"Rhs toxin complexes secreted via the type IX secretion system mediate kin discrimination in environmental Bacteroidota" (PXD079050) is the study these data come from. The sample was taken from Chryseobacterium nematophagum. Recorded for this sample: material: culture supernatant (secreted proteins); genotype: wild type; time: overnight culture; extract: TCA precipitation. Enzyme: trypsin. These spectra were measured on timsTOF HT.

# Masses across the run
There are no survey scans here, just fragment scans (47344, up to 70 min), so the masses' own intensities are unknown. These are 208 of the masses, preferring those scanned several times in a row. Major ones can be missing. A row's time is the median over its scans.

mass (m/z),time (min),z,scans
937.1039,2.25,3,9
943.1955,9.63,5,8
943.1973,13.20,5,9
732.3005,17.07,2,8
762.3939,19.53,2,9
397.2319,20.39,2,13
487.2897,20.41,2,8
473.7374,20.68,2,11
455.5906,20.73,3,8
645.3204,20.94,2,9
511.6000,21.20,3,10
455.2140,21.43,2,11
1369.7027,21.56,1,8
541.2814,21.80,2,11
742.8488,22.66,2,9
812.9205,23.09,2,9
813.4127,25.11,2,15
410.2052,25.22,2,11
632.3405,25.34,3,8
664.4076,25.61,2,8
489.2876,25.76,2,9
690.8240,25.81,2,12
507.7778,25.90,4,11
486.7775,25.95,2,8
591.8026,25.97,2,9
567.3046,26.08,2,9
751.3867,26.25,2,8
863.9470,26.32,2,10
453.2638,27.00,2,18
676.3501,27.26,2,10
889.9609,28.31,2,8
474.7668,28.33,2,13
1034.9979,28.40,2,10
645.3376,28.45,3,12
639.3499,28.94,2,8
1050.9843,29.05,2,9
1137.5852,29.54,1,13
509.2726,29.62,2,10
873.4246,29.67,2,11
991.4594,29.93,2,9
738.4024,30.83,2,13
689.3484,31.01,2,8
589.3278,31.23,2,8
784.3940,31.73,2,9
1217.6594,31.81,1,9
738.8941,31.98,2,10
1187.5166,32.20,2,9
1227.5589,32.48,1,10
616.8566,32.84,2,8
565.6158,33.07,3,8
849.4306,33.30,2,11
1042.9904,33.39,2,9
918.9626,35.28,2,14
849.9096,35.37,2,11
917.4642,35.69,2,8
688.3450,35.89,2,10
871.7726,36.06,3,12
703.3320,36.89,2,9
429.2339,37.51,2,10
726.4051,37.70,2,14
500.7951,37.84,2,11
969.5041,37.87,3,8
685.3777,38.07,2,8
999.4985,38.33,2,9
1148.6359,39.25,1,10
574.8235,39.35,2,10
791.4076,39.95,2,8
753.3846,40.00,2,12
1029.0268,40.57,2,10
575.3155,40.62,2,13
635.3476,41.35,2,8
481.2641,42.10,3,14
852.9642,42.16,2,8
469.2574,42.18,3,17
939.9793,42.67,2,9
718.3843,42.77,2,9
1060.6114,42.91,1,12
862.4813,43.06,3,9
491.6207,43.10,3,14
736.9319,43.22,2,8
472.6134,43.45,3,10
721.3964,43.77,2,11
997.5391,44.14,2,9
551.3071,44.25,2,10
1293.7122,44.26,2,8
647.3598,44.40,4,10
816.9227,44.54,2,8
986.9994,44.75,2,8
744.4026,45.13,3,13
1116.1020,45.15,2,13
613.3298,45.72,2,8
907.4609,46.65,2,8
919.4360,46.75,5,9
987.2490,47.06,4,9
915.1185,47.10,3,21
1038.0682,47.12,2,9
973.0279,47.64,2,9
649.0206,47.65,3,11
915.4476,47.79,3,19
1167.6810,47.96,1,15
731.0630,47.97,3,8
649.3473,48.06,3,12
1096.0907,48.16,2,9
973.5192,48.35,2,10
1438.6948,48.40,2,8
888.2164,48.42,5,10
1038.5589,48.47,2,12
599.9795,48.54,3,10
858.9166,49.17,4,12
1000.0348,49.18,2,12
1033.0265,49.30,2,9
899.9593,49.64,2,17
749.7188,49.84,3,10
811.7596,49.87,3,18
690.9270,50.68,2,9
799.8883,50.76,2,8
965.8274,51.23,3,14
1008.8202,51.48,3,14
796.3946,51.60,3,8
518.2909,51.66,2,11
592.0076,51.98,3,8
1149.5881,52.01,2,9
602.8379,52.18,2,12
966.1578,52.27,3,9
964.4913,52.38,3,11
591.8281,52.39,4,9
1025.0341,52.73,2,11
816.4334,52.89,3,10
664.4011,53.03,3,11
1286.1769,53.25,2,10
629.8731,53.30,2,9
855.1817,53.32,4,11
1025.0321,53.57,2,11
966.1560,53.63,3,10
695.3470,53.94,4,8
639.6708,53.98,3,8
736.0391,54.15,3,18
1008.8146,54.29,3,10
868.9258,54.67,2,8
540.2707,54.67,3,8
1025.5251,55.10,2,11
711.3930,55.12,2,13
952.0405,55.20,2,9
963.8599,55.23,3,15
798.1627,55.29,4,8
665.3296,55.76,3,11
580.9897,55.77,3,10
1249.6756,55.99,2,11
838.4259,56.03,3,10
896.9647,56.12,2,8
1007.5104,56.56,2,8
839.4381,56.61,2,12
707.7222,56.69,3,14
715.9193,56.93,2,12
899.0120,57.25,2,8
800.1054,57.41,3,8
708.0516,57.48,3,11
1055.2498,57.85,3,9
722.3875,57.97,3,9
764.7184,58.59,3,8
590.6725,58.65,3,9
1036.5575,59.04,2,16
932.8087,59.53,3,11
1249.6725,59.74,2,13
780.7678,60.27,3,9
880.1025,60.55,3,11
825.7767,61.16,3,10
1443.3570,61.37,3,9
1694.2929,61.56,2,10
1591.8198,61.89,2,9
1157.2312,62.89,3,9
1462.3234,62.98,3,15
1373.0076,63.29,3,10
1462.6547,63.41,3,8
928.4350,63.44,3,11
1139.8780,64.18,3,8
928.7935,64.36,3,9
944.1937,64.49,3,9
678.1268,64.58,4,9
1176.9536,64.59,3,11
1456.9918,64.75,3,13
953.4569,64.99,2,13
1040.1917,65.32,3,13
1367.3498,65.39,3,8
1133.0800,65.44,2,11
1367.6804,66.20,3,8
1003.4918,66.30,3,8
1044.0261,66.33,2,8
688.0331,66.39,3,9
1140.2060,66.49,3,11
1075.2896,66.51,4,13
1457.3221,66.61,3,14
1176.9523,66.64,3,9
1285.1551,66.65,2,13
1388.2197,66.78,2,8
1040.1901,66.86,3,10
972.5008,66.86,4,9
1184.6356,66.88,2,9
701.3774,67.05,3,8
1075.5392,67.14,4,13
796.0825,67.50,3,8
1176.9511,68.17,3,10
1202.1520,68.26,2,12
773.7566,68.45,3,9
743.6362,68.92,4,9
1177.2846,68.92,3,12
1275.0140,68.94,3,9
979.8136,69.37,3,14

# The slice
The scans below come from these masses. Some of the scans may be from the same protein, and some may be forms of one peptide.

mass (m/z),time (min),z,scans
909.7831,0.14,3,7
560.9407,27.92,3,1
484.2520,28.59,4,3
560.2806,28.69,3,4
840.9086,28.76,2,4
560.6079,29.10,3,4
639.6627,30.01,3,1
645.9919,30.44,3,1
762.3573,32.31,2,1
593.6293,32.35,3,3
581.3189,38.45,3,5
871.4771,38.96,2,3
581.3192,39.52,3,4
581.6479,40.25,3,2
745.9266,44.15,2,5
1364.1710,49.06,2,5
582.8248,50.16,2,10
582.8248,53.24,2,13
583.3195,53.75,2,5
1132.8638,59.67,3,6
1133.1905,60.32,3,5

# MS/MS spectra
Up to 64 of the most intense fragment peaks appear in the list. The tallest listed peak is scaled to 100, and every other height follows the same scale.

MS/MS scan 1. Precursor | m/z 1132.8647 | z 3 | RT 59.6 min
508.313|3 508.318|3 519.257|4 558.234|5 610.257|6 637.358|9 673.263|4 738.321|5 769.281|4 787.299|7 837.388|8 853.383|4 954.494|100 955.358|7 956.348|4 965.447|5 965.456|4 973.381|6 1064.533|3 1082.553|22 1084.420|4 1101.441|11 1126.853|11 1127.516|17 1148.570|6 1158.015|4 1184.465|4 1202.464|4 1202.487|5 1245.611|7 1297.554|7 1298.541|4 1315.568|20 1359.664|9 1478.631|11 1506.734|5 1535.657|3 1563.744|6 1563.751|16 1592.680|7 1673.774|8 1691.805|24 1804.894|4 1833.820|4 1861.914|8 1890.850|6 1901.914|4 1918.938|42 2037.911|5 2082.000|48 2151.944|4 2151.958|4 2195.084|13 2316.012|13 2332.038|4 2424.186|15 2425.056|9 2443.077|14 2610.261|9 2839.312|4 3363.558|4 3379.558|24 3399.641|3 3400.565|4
First choice: ENQWDNWQTLYGGIQGFNYQPGYEYVVK
Match confidence: 0.99
Source protein: DUF4377 domain-containing protein (D1632_17330, A0A3M7L5R5)
What each peak is: y4 at 508.313; b4 at 558.234; y5 at 637.358; b5 at 673.263; b6 at 787.299; y8 at 954.494; b7-17 at 956.348; b7 at 973.381; y9-18 at 1064.533; y9 at 1082.553; b8-17 at 1084.420; b8 at 1101.441; p-18^3 at 1126.853; y20^2 at 1148.570; b9 at 1202.487; y10 at 1245.611; b10-18 at 1297.554; b10-17 at 1298.541; b10 at 1315.568; y11 at 1359.664; b11 at 1478.631; y12 at 1506.734; b12 at 1535.657; y13 at 1563.751; b13 at 1592.680; y14 at 1691.805; y15 at 1804.894; b15 at 1833.820; y16 at 1861.914; b16 at 1890.850; y17-17 at 1901.914; y17 at 1918.938; b17 at 2037.911; y18 at 2082.000; b18 at 2151.958; y19 at 2195.084; y21 at 2424.186; b20-18 at 2425.056; b20 at 2443.077; y22 at 2610.261

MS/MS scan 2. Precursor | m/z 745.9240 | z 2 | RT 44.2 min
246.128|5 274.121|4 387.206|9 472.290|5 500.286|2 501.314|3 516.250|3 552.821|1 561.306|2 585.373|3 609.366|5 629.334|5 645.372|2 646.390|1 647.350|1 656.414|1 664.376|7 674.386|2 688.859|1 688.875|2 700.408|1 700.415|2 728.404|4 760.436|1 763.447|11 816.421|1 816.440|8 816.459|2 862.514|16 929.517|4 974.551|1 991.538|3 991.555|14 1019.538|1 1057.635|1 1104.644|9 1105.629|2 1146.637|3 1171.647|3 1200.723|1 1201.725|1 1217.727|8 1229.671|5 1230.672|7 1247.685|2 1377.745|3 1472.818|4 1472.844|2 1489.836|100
First choice: C(cam)ILLEVVYRTPK
Match confidence: 0.99
Source protein: DUF4377 domain-containing protein (D1632_17330, A0A3M7L5R5)
What each peak is: a2 at 246.128; b2 at 274.121; b3 at 387.206; b4 at 500.286; y4 at 501.314; y9^2 at 552.821; y10^2 at 609.366; b5 at 629.334; y5-17 at 647.350; y5 at 664.376; a6 at 700.408; b6 at 728.404; y6 at 763.447; y7 at 862.514; y8 at 991.555; y9 at 1104.644; b9 at 1146.637; y10 at 1217.727; b10-18 at 1229.671; b10-18 13C at 1230.672; b10 at 1247.685

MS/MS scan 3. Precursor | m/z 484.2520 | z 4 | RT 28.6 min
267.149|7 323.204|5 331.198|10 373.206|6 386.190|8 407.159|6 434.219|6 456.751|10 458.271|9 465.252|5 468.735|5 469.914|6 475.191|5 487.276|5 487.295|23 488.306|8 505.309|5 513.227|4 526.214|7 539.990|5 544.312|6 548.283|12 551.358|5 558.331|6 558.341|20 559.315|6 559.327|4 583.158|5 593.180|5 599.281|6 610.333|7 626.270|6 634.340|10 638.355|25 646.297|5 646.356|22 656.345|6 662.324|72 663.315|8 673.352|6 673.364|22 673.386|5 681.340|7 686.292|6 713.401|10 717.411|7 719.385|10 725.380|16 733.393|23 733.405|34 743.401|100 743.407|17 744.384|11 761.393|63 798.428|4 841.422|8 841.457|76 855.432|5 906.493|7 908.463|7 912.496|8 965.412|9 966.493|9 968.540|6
First choice: VRYENVFNAPADAPSKR
Match confidence: 0.99
Source protein: DUF4377 domain-containing protein (D1632_17330, A0A3M7L5R5)
What each peak is: int(YEN) at 407.159; y9^2 at 456.751; y4 at 487.295; b4 at 548.283; y5 at 558.341; y6-17 at 656.345; b5 at 662.324; y6 at 673.364; a6 at 733.405; b6 at 761.393; y8 at 841.457; b7 at 908.463; y9 at 912.496

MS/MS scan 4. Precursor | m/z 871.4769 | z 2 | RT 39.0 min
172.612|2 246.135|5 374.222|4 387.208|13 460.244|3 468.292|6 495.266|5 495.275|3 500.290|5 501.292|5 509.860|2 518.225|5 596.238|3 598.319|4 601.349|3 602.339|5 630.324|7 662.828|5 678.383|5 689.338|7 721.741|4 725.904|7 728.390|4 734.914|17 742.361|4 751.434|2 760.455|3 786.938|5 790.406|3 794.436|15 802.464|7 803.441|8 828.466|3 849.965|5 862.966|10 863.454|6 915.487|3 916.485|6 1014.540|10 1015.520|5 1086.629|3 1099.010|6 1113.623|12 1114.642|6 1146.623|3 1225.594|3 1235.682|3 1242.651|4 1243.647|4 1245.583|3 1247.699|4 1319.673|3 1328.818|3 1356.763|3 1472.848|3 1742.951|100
Compared with scan 2, this peptide measures about 251.11 Da heavier. Recurring here: scan 2's b3, b4, b6, b9 and b10. Moved by the same mass, divided by the ion's charge: scan 2's y5 to 915.487 (y7 here), y6 to 1014.540 (y8 here), y7 to 1113.623 (y9 here), y8 to 1242.651 (y10 here), y9^2 to 678.383 (y11^2 here).
First choice: C(cam)ILLEVVYRTPKNH
Match confidence: 0.99
Source protein: DUF4377 domain-containing protein (D1632_17330, A0A3M7L5R5)
What each peak is: b3 at 387.208; y4 at 495.266; b4 at 500.290; y11^2 at 678.383; y12-18^2 at 725.904; b6 at 728.390; y12^2 at 734.914; p-17^2 at 862.966; y7 at 915.487; y8 at 1014.540; y9 at 1113.623; b9 at 1146.623; y10 at 1242.651; y10 13C at 1243.647; b10 at 1247.699; b12 at 1472.848

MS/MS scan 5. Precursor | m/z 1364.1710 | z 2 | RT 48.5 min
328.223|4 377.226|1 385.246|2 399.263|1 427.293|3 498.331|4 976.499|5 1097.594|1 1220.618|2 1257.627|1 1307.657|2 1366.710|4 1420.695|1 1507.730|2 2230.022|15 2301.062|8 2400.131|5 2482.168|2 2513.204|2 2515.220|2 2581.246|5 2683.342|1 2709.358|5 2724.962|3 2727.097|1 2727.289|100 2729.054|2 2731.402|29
First choice: TLIVAPYTTHC(cam)YSPFPTQC(cam)LMVK
Match confidence: 0.99
Source protein: DUF4377 domain-containing protein (D1632_17330, A0A3M7L5R5)
What each peak is: b3 at 328.223; y3 at 377.226; b4 at 427.293; b5 at 498.331; y8 at 976.499; b10 at 1097.594; y10 at 1220.618; b11 at 1257.627; y11 at 1307.657; b12 at 1420.695; b13 at 1507.730; y18 at 2230.022; y19 at 2301.062; y20 at 2400.131; b21 at 2482.168; y21 at 2513.204; b22 at 2581.246

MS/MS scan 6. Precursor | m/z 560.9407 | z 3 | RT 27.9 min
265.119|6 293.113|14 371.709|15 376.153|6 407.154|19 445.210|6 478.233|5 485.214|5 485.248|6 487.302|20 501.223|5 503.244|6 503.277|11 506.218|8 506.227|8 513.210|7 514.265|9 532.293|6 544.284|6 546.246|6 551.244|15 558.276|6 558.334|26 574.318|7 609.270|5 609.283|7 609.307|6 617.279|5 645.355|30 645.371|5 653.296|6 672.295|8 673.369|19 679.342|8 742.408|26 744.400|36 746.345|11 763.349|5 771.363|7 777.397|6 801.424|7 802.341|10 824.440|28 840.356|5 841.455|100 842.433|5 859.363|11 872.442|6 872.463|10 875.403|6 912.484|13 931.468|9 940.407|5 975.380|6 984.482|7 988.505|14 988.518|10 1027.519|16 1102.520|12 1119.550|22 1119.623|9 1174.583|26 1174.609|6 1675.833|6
First choice: YENVFN(deam)APADAPSKR selected as M+1
Match confidence: 0.90
Source protein: DUF4377 domain-containing protein (D1632_17330, A0A3M7L5R5)
What each peak is: a2 at 265.119; b2 at 293.113; b3 at 407.154; a4 at 478.233; y4 at 487.302; b4 at 506.227; y10^2 at 514.265; y5 at 558.334; b5 at 653.296; y6 at 673.369; y7 at 744.400; y8-17 at 824.440; y8 at 841.455; y9 at 912.484; y10 at 1027.519; y11 at 1174.583

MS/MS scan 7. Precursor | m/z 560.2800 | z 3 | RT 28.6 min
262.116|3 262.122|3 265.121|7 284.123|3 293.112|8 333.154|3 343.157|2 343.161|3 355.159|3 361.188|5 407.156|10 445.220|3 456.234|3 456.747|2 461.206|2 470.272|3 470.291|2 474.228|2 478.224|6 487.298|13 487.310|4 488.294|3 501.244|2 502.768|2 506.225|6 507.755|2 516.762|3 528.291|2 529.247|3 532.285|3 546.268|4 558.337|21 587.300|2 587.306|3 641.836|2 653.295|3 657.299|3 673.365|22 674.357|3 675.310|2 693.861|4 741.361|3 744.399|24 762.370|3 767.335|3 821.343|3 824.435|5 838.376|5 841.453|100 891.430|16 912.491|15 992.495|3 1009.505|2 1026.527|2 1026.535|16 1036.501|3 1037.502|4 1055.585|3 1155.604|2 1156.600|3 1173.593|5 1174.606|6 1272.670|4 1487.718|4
Compared with scan 3, this peptide measures about 255.16 Da lighter. Recurring here: scan 3's y4, y5, y6, y8, y9 and y9^2. Shifted by that mass: scan 3's b5 to 407.156 (b3 here), b6 to 506.225 (b4 here), b7 to 653.295 (b5 here).
First choice: YENVFNAPADAPSKR
Match confidence: 0.99
Source protein: DUF4377 domain-containing protein (D1632_17330, A0A3M7L5R5)
What each peak is: int(FN) at 262.116; a2 at 265.121; int(PAD) at 284.123; b2 at 293.112; int(FNA) at 333.154; int(ENV) at 343.161; int(APAD) at 355.159; int(NVF) at 361.188; b3 at 407.156; y9^2 at 456.747; y4-17 at 470.272; y4 at 487.298; b4 at 506.225; y5 at 558.337; y11^2 at 587.306; b5 at 653.295; y6 at 673.365; y13^2 at 693.861; y7 at 744.399; b6 at 767.335; b7-17 at 821.343; y8-17 at 824.435; b7 at 838.376; y8 at 841.453; y9 at 912.491; y10-17 at 1009.505; y10 at 1026.535; y11-18 at 1155.604; y11-18 13C at 1156.600; y11 at 1173.593; y11 13C at 1174.606; y12 at 1272.670

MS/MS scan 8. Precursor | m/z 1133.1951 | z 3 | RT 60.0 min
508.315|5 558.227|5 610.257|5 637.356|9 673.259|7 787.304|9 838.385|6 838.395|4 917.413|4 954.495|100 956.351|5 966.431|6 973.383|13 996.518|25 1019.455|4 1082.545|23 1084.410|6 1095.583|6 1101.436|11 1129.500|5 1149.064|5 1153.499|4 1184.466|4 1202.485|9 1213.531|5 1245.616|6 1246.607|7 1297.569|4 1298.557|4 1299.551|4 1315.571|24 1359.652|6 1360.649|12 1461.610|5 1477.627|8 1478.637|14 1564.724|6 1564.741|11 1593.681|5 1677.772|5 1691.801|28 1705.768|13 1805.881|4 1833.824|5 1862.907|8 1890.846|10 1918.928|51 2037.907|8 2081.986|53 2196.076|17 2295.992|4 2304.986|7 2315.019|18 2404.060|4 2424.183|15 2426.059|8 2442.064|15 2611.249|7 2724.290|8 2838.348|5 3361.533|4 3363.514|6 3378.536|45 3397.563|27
First choice: ENQWDNWQTLYGGIQGFNYQPGYEYVVK selected as M+1
Match confidence: 0.80
Also possible: ENQWDNWQTLYGGIQGFN(deam)YQPGYEYVVK (0.05)
Source protein: DUF4377 domain-containing protein (D1632_17330, A0A3M7L5R5)
What each peak is (first sequence): y4 at 508.315; b4 at 558.227; y5 at 637.356; b5 at 673.259; b6 at 787.304; y8 at 954.495; b7-17 at 956.351; b7 at 973.383; y9 at 1082.545; b8-17 at 1084.410; b8 at 1101.436; b9-18 at 1184.466; b9 at 1202.485; y10 at 1245.616; b10-18 at 1297.569; b10-17 at 1298.557; b10-17 13C at 1299.551; b10 at 1315.571; y11 at 1359.652; y11 13C at 1360.649; b11-17 at 1461.610; b11 at 1478.637; a14 at 1677.772; y14 at 1691.801; b14 at 1705.768; b15 at 1833.824; b16 at 1890.846; y17 at 1918.928; b17 at 2037.907; y18 at 2081.986; b19 at 2315.019; y21 at 2424.183; b20-17 at 2426.059; y23 at 2724.290

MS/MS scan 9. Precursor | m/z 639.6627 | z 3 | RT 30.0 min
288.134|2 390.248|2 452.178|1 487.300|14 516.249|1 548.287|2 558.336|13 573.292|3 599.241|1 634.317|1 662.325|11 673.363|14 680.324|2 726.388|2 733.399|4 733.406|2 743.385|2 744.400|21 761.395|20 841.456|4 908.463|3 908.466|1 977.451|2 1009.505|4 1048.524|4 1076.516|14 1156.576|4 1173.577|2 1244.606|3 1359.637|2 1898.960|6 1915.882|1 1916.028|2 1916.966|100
Compared with scan 3, the neutral mass is about 17.01 Da lighter. Recurring here: scan 3's b4, b5, b6, b7, y4, y5, y6 and y8.
First choice: VRYENVFN(-nh3)APADAPSKR
Match confidence: 0.75
Also possible: another sequence or form (0.25)
Source protein: DUF4377 domain-containing protein (D1632_17330, A0A3M7L5R5), if the peptide is right
What each peak is: y3 at 390.248; y4 at 487.300; b4 at 548.287; y5 at 558.336; b5 at 662.325; y6 at 673.363; b12^2 at 680.324; y7-18 at 726.388; a6 at 733.399; b6-18 at 743.385; y7 at 744.400; b6 at 761.395; y8 at 841.456; b7 at 908.463; y10 at 1009.505; a9 at 1048.524; b9 at 1076.516; y11 at 1156.576; b10 at 1173.577; b11 at 1244.606; b12 at 1359.637; p at 1916.966

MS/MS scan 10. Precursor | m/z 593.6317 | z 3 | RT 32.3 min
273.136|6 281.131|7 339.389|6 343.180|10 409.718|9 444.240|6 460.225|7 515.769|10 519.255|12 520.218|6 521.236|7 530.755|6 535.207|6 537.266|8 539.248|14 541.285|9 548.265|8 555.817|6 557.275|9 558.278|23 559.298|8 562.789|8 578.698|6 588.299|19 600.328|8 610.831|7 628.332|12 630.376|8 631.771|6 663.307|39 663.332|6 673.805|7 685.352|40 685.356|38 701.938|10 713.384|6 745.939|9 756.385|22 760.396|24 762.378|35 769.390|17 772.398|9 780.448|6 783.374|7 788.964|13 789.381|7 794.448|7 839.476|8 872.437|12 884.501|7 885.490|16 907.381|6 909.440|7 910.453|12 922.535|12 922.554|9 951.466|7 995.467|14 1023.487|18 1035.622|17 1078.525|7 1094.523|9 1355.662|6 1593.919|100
First choice: VRYEN(deam)VFNAPADAPSK
Match confidence: 0.85
Also possible: another sequence or form (0.15)
Source protein: DUF4377 domain-containing protein (D1632_17330, A0A3M7L5R5)
What each peak is: y7^2 at 343.180; b9-17^2 at 539.248; y6 at 588.299; b5 at 663.307; y7 at 685.352; y8 at 756.385; b6 at 762.378; b7 at 909.440; b8 at 1023.487; b9 at 1094.523

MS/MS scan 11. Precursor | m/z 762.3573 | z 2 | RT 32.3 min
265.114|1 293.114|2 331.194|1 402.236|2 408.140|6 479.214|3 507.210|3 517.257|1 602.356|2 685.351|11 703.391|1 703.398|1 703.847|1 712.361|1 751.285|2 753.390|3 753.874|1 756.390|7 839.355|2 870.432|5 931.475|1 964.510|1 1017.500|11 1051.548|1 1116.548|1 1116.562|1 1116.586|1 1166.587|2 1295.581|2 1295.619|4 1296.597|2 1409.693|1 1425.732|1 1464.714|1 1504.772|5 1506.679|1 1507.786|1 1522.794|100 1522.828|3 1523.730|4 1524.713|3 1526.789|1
Compared with scan 10, the neutral mass is about 255.17 Da lighter. Shared peaks include that scan's y7 and y8. Shifted by that mass: scan 10's b5 to 408.140 (b3 here), b6 to 507.210 (b4 here), b9 to 839.355 (b7 here).
First choice: YEN(deam)VFNAPADAPSK
Match confidence: 0.99
Source protein: DUF4377 domain-containing protein (D1632_17330, A0A3M7L5R5)
What each peak is: a2 at 265.114; b2 at 293.114; y3 at 331.194; y4 at 402.236; b3 at 408.140; a4 at 479.214; b4 at 507.210; y5 at 517.257; y7 at 685.351; b6-17 at 751.285; y8 at 756.390; b7 at 839.355; y9 at 870.432; y10 at 1017.500; y11 at 1116.562

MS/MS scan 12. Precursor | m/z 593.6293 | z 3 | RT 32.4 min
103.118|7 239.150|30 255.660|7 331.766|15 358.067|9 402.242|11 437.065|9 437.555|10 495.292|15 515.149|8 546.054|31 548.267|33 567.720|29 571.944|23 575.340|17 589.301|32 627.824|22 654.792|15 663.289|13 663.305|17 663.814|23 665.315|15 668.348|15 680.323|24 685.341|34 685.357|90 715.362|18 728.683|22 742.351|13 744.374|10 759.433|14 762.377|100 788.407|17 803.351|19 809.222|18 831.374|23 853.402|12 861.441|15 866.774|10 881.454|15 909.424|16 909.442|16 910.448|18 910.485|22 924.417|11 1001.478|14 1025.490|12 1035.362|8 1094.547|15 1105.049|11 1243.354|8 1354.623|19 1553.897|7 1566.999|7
First choice: VRYEN(deam)VFNAPADAPSK
Match confidence: 0.35
Also possible: another sequence or form (0.65)
Source protein: DUF4377 domain-containing protein (D1632_17330, A0A3M7L5R5), if the peptide is right
What each peak is: b2-17 at 239.150; y4 at 402.242; b5 at 663.305; b12-18^2 at 680.323; y7 at 685.357; b6-18 at 744.374; b6 at 762.377; y9-17 at 853.402; a7 at 881.454; b7 at 909.442; b9 at 1094.547

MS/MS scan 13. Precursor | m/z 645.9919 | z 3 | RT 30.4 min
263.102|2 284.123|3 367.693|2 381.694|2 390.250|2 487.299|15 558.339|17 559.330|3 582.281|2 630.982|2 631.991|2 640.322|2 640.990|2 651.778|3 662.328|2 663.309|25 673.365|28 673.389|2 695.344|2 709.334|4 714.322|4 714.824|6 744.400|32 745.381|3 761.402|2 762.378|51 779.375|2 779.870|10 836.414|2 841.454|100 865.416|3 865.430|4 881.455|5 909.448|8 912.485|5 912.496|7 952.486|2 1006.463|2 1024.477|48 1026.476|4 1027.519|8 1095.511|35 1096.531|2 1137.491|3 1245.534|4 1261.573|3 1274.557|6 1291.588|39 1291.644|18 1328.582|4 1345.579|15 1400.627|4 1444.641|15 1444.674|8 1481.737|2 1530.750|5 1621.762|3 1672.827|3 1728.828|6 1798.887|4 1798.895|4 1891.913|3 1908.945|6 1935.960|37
Compared with scan 3, the neutral mass is about 1.97 Da heavier. The peaks in common include scan 3's y4, y5, y6, y8 and y9.
First choice: VRYEN(deam)VFN(deam)APADAPSKR
Match confidence: 0.90
Source protein: DUF4377 domain-containing protein (D1632_17330, A0A3M7L5R5)
What each peak is: int(FN(deam)) at 263.102; int(N(deam)AP) at 284.123; b6^2 at 381.694; y3 at 390.250; y4 at 487.299; y5 at 558.339; p-17^3 at 640.322; b5 at 663.309; y6 at 673.365; y7 at 744.400; b6 at 762.378; y8 at 841.454; a7 at 881.455; b7 at 909.448; y9 at 912.485; b8-18 at 1006.463; b8 at 1024.477; y10 at 1027.519; b9 at 1095.511; p at 1935.960

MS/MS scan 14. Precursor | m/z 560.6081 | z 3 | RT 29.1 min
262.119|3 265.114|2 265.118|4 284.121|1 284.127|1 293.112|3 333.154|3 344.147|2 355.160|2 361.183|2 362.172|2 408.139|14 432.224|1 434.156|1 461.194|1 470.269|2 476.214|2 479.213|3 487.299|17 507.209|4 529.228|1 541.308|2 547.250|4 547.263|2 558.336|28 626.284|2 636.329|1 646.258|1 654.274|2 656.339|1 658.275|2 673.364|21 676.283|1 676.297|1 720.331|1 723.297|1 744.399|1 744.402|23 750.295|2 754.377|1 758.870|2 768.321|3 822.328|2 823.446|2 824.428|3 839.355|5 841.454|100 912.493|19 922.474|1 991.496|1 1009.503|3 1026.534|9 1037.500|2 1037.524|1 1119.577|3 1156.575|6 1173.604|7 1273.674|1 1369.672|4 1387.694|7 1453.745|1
Compared with scan 7, this peptide measures about 0.98 Da heavier. The peaks in common include scan 7's y4, y5, y6, y7, y8, y9, y10 and y11. Shifted by that mass: that scan's b3 to 408.139, b4 to 507.209, b5 to 654.274, b6 to 768.321, b7 to 839.355.
First choice: YEN(deam)VFNAPADAPSKR
Match confidence: 0.99
Source protein: DUF4377 domain-containing protein (D1632_17330, A0A3M7L5R5)
What each peak is: int(FN) at 262.119; a2 at 265.118; b2 at 293.112; int(FNA) at 333.154; int(EN(deam)V) at 344.147; int(APAD) at 355.160; int(N(deam)VF) at 362.172; b3 at 408.139; int(VFNA) at 432.224; y4-17 at 470.269; int(N(deam)VFN) at 476.214; a4 at 479.213; y4 at 487.299; b4 at 507.209; y5-17 at 541.308; y5 at 558.336; a5 at 626.284; b5 at 654.274; y6-17 at 656.339; y6 at 673.364; y7 at 744.399; y14^2 at 758.870; b6 at 768.321; b7-17 at 822.328; y8-18 at 823.446; y8-17 at 824.428; b7 at 839.355; y8 at 841.454; y9 at 912.493; y10-17 at 1009.503; y10 at 1026.534; y11-17 at 1156.575; y11 at 1173.604; y13-18 at 1369.672; y13 at 1387.694

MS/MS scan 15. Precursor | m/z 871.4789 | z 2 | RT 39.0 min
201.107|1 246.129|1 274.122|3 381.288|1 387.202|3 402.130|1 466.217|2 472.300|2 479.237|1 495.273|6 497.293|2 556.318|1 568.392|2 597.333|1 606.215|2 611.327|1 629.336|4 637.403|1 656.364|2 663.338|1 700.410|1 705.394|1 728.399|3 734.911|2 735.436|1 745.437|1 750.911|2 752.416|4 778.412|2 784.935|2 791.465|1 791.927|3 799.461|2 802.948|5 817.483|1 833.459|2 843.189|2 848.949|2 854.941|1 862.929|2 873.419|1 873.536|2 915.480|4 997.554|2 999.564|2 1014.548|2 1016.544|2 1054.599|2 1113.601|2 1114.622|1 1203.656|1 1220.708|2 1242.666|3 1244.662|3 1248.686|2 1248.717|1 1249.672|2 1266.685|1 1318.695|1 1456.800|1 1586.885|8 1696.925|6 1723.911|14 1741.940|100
The same precursor as scan 4 and at about the same time. Shared peaks include scan 4's b3, b6, y4, y7, y8, y9, y10 and y12^2.
First choice: C(cam)ILLEVVYRTPKNH
Match confidence: 0.99
Source protein: DUF4377 domain-containing protein (D1632_17330, A0A3M7L5R5)
What each peak is: a2 at 246.129; b2 at 274.122; b3 at 387.202; y4 at 495.273; b5-18 at 611.327; b5 at 629.336; a6 at 700.410; b6 at 728.399; y12^2 at 734.911; y6 at 752.416; b13-18^2 at 784.935; y13^2 at 791.465; y7 at 915.480; y8 at 1014.548; y9 at 1113.601; y10 at 1242.666; b13 at 1586.885; p at 1741.940

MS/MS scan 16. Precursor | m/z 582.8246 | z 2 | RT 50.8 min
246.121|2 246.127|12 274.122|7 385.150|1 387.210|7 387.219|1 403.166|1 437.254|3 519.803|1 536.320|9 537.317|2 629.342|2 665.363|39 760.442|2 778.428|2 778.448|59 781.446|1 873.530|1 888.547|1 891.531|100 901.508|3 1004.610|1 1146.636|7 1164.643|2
Against scan 2, the neutral mass is about 326.20 Da lighter. Recurring here: scan 2's b2, b3 and b5. Moved by the same mass: scan 2's y6 to 437.254 (y3 here), y7 to 536.320 (y4 here), y8 to 665.363 (y5 here), y9 to 778.448 (y6 here), y10 to 891.531 (y7 here).
First choice: C(cam)ILLEVVYR
Match confidence: 0.99
Source protein: DUF4377 domain-containing protein (D1632_17330, A0A3M7L5R5)
What each peak is: a2 at 246.127; b2 at 274.122; b3 at 387.210; y3 at 437.254; y4 at 536.320; b5 at 629.342; y5 at 665.363; y6-18 at 760.442; y6 at 778.448; y7-18 at 873.530; y7 at 891.531; y8 at 1004.610; p at 1164.643

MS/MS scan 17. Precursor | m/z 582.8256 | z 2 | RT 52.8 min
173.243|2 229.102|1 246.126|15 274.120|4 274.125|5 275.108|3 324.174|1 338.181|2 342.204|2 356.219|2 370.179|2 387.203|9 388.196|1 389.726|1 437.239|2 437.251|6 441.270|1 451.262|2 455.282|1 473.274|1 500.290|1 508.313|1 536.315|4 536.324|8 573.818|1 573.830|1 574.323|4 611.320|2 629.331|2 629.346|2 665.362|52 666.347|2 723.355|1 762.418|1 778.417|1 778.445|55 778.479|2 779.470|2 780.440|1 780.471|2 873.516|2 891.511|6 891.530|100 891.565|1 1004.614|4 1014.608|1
The same precursor as scan 16, but 2 min later. Shared peaks include scan 16's b3, b5, y3, y4, y5, y6, y7 and y8.
First choice: C(cam)ILLEVVYR
Match confidence: 0.99
Source protein: DUF4377 domain-containing protein (D1632_17330, A0A3M7L5R5)
What each peak is: a2 at 246.126; b2 at 274.120; y5-18^2 at 324.174; y2 at 338.181; int(LEV) at 342.204; int(LLE) at 356.219; b3 at 387.203; y6^2 at 389.726; y3 at 437.251; int(LEVV) at 441.270; b4 at 500.290; y4 at 536.324; p-18^2 at 573.818; b5-18 at 611.320; b5 at 629.331; y5 at 665.362; y6 at 778.445; y7-18 at 873.516; y7 at 891.530; y8 at 1004.614

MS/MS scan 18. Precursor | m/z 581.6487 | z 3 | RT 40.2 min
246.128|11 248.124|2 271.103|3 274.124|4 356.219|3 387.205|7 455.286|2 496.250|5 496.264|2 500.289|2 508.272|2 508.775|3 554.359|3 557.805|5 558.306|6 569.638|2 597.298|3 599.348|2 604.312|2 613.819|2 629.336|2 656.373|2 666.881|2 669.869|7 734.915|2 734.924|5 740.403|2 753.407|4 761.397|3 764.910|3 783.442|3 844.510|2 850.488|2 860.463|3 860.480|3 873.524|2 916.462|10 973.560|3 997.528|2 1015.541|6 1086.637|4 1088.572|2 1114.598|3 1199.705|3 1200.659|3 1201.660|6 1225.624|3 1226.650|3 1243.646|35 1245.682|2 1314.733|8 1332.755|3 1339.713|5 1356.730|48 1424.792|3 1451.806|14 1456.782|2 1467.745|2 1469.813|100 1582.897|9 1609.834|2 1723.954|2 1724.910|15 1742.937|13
Relative to scan 15, the neutral mass is about 0.98 Da heavier. The peaks in common include that scan's b2, b3 and b5. Moved by the same mass: that scan's y4 to 496.250, y6 to 753.407, y7 to 916.462, y8 to 1015.541, y9 to 1114.598.
First choice: C(cam)ILLEVVYRTPKN(deam)H
Match confidence: 0.95
Source protein: DUF4377 domain-containing protein (D1632_17330, A0A3M7L5R5)
What each peak is: a2 at 246.128; y2 at 271.103; b2 at 274.124; int(LLE) at 356.219; b3 at 387.205; int(LLEV) at 455.286; y4 at 496.250; b4 at 500.289; y8^2 at 508.272; y9^2 at 557.805; y9^2 13C at 558.306; y5 at 597.298; y10-17^2 at 613.819; b5 at 629.336; y11-18^2 at 669.869; y6 at 753.407; y13-17^2 at 783.442; y7 at 916.462; y8-18 at 997.528; y8 at 1015.541; y9 at 1114.598; y10-18 at 1225.624; y10 at 1243.646; y11-17 at 1339.713; y11 at 1356.730; y12-18 at 1451.806; y12 at 1469.813; y13 at 1582.897; p at 1742.937

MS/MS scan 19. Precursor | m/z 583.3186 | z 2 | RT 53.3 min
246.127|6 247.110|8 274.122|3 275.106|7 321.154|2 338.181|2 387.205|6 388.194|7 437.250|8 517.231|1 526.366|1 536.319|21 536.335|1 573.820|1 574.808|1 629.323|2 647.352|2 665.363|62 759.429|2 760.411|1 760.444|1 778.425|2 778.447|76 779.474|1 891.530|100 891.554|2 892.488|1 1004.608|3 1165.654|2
First choice: unknown

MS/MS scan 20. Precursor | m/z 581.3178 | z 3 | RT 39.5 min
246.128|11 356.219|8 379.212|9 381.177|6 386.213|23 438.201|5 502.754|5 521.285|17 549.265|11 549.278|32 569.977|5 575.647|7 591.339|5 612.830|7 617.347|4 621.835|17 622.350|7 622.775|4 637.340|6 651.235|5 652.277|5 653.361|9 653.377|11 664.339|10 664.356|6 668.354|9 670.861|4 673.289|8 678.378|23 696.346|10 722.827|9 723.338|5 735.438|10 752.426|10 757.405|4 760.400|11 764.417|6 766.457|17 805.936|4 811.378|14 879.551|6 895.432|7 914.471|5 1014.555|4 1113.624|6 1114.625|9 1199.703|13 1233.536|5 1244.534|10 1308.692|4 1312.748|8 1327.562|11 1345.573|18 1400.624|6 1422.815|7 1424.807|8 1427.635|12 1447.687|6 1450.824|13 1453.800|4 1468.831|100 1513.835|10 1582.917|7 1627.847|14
Same neutral mass as scan 4, at another charge. Recurring here: scan 4's y8, y9 and y11^2.
First choice: C(cam)ILLEVVYRTPKNH
Match confidence: 0.90
Source protein: DUF4377 domain-containing protein (D1632_17330, A0A3M7L5R5)
What each peak is: a2 at 246.128; int(LLE) at 356.219; p-17^3 at 575.647; y10-18^2 at 612.830; y10^2 at 621.835; b11-17^2 at 664.356; y11^2 at 678.378; y6 at 752.426; y8 at 1014.555; y9 at 1113.624; y12-18 at 1450.824; y12 at 1468.831

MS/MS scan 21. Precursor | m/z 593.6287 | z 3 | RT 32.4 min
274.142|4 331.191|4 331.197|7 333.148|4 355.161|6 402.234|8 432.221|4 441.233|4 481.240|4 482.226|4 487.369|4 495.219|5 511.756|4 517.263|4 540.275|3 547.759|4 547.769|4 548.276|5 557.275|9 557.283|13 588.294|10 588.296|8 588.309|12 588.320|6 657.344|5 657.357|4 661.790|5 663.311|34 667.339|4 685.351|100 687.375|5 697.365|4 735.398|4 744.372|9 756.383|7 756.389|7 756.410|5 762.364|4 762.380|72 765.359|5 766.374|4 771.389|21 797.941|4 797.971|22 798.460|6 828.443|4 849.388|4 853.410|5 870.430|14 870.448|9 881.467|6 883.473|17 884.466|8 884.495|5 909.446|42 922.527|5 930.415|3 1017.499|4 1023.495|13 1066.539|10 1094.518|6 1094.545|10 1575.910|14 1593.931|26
The same precursor as scan 10 and at about the same time. Recurring here: scan 10's b5, b6, b7, b8, b9, y6, y7 and y8.
First choice: VRYEN(deam)VFNAPADAPSK
Match confidence: 0.98
Source protein: DUF4377 domain-containing protein (D1632_17330, A0A3M7L5R5)
What each peak is: y3 at 331.197; int(APAD) at 355.161; y4 at 402.234; int(VFNA) at 432.221; y5 at 517.263; b9^2 at 547.769; b4 at 548.276; y6 at 588.296; b5 at 663.311; y7-18 at 667.339; y7 at 685.351; b6-18 at 744.372; y8 at 756.389; y14^2 at 762.364; b6 at 762.380; y9-17 at 853.410; y9 at 870.430; b7 at 909.446; y10 at 1017.499; b8 at 1023.495; b9 at 1094.518

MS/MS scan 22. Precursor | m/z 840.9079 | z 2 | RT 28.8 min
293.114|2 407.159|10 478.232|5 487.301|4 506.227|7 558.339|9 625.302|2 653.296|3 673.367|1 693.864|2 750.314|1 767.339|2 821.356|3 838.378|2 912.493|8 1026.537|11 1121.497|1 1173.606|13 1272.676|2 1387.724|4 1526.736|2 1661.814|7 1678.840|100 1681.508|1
First choice: YEN(deam)VFNAPADAPSKR selected as M+1
Match confidence: 0.70
Also possible: YENVFN(deam)APADAPSKR selected as M+1 (0.10); another sequence or form (0.20)
Source protein: DUF4377 domain-containing protein (D1632_17330, A0A3M7L5R5), if the peptide is right
What each peak is (first sequence): b2 at 293.114; y4 at 487.301; y5 at 558.339; y6 at 673.367; b6-18 at 750.314; b7-18 at 821.356; y9 at 912.493; y10 at 1026.537; y11 at 1173.606; y12 at 1272.676

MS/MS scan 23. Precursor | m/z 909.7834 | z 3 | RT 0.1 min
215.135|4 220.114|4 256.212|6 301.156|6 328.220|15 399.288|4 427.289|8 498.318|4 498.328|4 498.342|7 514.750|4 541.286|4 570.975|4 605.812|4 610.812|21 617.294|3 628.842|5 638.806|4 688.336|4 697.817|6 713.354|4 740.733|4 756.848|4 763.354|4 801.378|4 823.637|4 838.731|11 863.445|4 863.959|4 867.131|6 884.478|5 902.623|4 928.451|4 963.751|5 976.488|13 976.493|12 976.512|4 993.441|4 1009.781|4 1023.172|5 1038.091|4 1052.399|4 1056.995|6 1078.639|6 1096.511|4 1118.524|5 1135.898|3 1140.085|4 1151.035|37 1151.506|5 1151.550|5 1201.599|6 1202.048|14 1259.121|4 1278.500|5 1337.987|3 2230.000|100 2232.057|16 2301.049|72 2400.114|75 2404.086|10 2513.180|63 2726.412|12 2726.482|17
Same neutral mass as scan 5, at another charge, but 48 min earlier. Recurring here: scan 5's b3, b4, b5, y8, y18, y19, y20 and y21.
First choice: TLIVAPYTTHC(cam)YSPFPTQC(cam)LMVK
Match confidence: 0.90
Source protein: DUF4377 domain-containing protein (D1632_17330, A0A3M7L5R5)
What each peak is: b3 at 328.220; b4 at 427.289; b5 at 498.328; y10^2 at 610.812; y8 at 976.493; y19^2 at 1151.035; y18 at 2230.000; y19 at 2301.049; y20 at 2400.114; y21 at 2513.180

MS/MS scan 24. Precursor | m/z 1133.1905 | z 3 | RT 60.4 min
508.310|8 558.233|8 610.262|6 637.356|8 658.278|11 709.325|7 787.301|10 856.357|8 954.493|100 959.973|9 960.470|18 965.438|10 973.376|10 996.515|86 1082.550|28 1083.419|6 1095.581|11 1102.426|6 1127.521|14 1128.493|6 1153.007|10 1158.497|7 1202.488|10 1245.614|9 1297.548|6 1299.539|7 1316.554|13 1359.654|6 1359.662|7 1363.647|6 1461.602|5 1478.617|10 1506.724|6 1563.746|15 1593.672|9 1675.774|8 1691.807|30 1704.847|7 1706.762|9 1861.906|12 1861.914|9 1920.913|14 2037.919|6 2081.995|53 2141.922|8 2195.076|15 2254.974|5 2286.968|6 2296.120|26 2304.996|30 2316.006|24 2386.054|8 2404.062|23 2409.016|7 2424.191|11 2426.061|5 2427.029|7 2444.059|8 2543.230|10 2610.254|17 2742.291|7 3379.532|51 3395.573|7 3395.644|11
Compared with scan 1, the neutral mass is about 0.98 Da heavier. Recurring here: that scan's y10, y11, y12, y13, y14, y16, y18 and y19. Moved by the same mass: scan 1's b8 to 1102.426, b10 to 1316.554, b13 to 1593.672, b20 to 2444.059.
First choice: ENQWDNWQ(deam)TLYGGIQGFNYQPGYEYVVK
Match confidence: 0.90
Also possible: ENQWDNWQTLYGGIQGFNYQPGYEYVVK selected as M+1 (0.05)
Source protein: DUF4377 domain-containing protein (D1632_17330, A0A3M7L5R5)
What each peak is (first sequence): y4 at 508.310; b4 at 558.233; y5 at 637.356; b6 at 787.301; y8 at 954.493; y17^2 at 959.973; y17^2 13C at 960.470; b7 at 973.376; y9 at 1082.550; b8 at 1102.426; p-17^3 at 1127.521; y10 at 1245.614; b10-17 at 1299.539; b10 at 1316.554; y11 at 1359.662; b11-18 at 1461.602; y12 at 1506.724; y13 at 1563.746; b13 at 1593.672; y14 at 1691.807; b14 at 1706.762; y16 at 1861.914; y18 at 2081.995; y19 at 2195.076; y20 at 2296.120; b19 at 2316.006; b20-18 at 2426.061; b20-17 at 2427.029; b20 at 2444.059

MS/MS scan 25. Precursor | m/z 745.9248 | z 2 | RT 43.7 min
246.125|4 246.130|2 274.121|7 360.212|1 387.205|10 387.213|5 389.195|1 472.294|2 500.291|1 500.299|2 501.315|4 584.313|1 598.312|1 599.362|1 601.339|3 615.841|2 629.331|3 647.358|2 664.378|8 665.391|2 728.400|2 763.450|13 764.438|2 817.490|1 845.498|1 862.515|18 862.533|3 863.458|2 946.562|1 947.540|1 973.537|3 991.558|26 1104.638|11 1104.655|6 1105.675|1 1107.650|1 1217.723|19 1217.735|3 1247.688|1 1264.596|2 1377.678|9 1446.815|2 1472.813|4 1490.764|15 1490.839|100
The same precursor as scan 2 and at about the same time. Shared peaks include that scan's b10, y4, y5, y6, y7, y8, y9 and y10.
First choice: C(cam)ILLEVVYRTPK
Match confidence: 0.99
Source protein: DUF4377 domain-containing protein (D1632_17330, A0A3M7L5R5)
What each peak is: a2 at 246.125; b2 at 274.121; b3 at 387.205; a4 at 472.294; b4 at 500.291; y4 at 501.315; a5 at 601.339; b10-17^2 at 615.841; b5 at 629.331; y5-17 at 647.358; y5 at 664.378; b6 at 728.400; y6 at 763.450; y7-17 at 845.498; y7 at 862.515; y8-18 at 973.537; y8 at 991.558; y9 at 1104.638; y10 at 1217.723; b10 at 1247.688; p at 1490.839

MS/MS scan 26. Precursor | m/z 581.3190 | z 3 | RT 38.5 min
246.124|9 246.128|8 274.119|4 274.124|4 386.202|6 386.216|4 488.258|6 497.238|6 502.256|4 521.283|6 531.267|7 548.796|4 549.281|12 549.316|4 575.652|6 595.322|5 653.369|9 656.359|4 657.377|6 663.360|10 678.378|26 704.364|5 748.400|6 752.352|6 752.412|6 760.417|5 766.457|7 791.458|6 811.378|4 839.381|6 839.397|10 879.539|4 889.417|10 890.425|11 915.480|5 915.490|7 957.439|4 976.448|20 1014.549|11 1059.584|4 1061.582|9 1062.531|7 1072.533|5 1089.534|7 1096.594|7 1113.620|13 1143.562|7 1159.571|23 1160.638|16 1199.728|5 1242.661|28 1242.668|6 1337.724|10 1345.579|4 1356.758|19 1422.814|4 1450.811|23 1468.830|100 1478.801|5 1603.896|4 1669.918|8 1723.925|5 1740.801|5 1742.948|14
The same precursor as scan 20. Shared peaks include scan 20's y6, y8, y9, y11^2 and y12.
First choice: C(cam)ILLEVVYRTPKNH
Match confidence: 0.99
Source protein: DUF4377 domain-containing protein (D1632_17330, A0A3M7L5R5)
What each peak is: a2 at 246.128; b2 at 274.124; y9-17^2 at 548.796; y11^2 at 678.378; y6 at 752.412; y13^2 at 791.458; y7 at 915.480; y8 at 1014.549; y9-17 at 1096.594; y9 at 1113.620; y10 at 1242.661; y11-18 at 1337.724; y12-18 at 1450.811; y12 at 1468.830

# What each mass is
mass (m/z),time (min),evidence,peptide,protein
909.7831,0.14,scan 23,TLIVAPYTTHC(cam)YSPFPTQC(cam)LMVK,DUF4377 domain-containing protein (A0A3M7L5R5)
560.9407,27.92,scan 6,YENVFN(deam)APADAPSKR selected as M+1,DUF4377 domain-containing protein (A0A3M7L5R5)
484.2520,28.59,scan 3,VRYENVFNAPADAPSKR,DUF4377 domain-containing protein (A0A3M7L5R5)
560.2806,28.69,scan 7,YENVFNAPADAPSKR,DUF4377 domain-containing protein (A0A3M7L5R5)
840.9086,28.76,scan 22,YEN(deam)VFNAPADAPSKR selected as M+1 (uncertain),"DUF4377 domain-containing protein (A0A3M7L5R5), if the peptide is right"
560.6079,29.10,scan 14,YEN(deam)VFNAPADAPSKR,DUF4377 domain-containing protein (A0A3M7L5R5)
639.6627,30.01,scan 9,VRYENVFN(-nh3)APADAPSKR (uncertain),"DUF4377 domain-containing protein (A0A3M7L5R5), if the peptide is right"
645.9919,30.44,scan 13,VRYEN(deam)VFN(deam)APADAPSKR,DUF4377 domain-containing protein (A0A3M7L5R5)
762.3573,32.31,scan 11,YEN(deam)VFNAPADAPSK,DUF4377 domain-containing protein (A0A3M7L5R5)
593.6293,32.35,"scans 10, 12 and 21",VRYEN(deam)VFNAPADAPSK,DUF4377 domain-containing protein (A0A3M7L5R5)
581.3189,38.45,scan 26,C(cam)ILLEVVYRTPKNH,DUF4377 domain-containing protein (A0A3M7L5R5)
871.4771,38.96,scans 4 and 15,C(cam)ILLEVVYRTPKNH,DUF4377 domain-containing protein (A0A3M7L5R5)
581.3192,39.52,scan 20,C(cam)ILLEVVYRTPKNH,DUF4377 domain-containing protein (A0A3M7L5R5)
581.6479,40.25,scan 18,C(cam)ILLEVVYRTPKN(deam)H,DUF4377 domain-containing protein (A0A3M7L5R5)
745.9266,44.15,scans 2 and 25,C(cam)ILLEVVYRTPK,DUF4377 domain-containing protein (A0A3M7L5R5)
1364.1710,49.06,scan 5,TLIVAPYTTHC(cam)YSPFPTQC(cam)LMVK,DUF4377 domain-containing protein (A0A3M7L5R5)
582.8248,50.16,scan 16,C(cam)ILLEVVYR,DUF4377 domain-containing protein (A0A3M7L5R5)
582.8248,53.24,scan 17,C(cam)ILLEVVYR,DUF4377 domain-containing protein (A0A3M7L5R5)
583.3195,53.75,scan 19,unassigned,-
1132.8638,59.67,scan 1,ENQWDNWQTLYGGIQGFNYQPGYEYVVK,DUF4377 domain-containing protein (A0A3M7L5R5)
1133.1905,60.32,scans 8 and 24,ENQWDNWQ(deam)TLYGGIQGFNYQPGYEYVVK (modification uncertain),DUF4377 domain-containing protein (A0A3M7L5R5)

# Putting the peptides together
- Scans 1, 2, 3, 4, 5, 6, 7, 8, 10, 11, 13, 14, 15, 16, 17, 18, 20, 21, 23, 24, 25 and 26: 9 peptides of DUF4377 domain-containing protein (D1632_17330, A0A3M7L5R5). These scans cover residues 96-177 of its 177 residues. Scans 9, 12 and 22 may belong here too.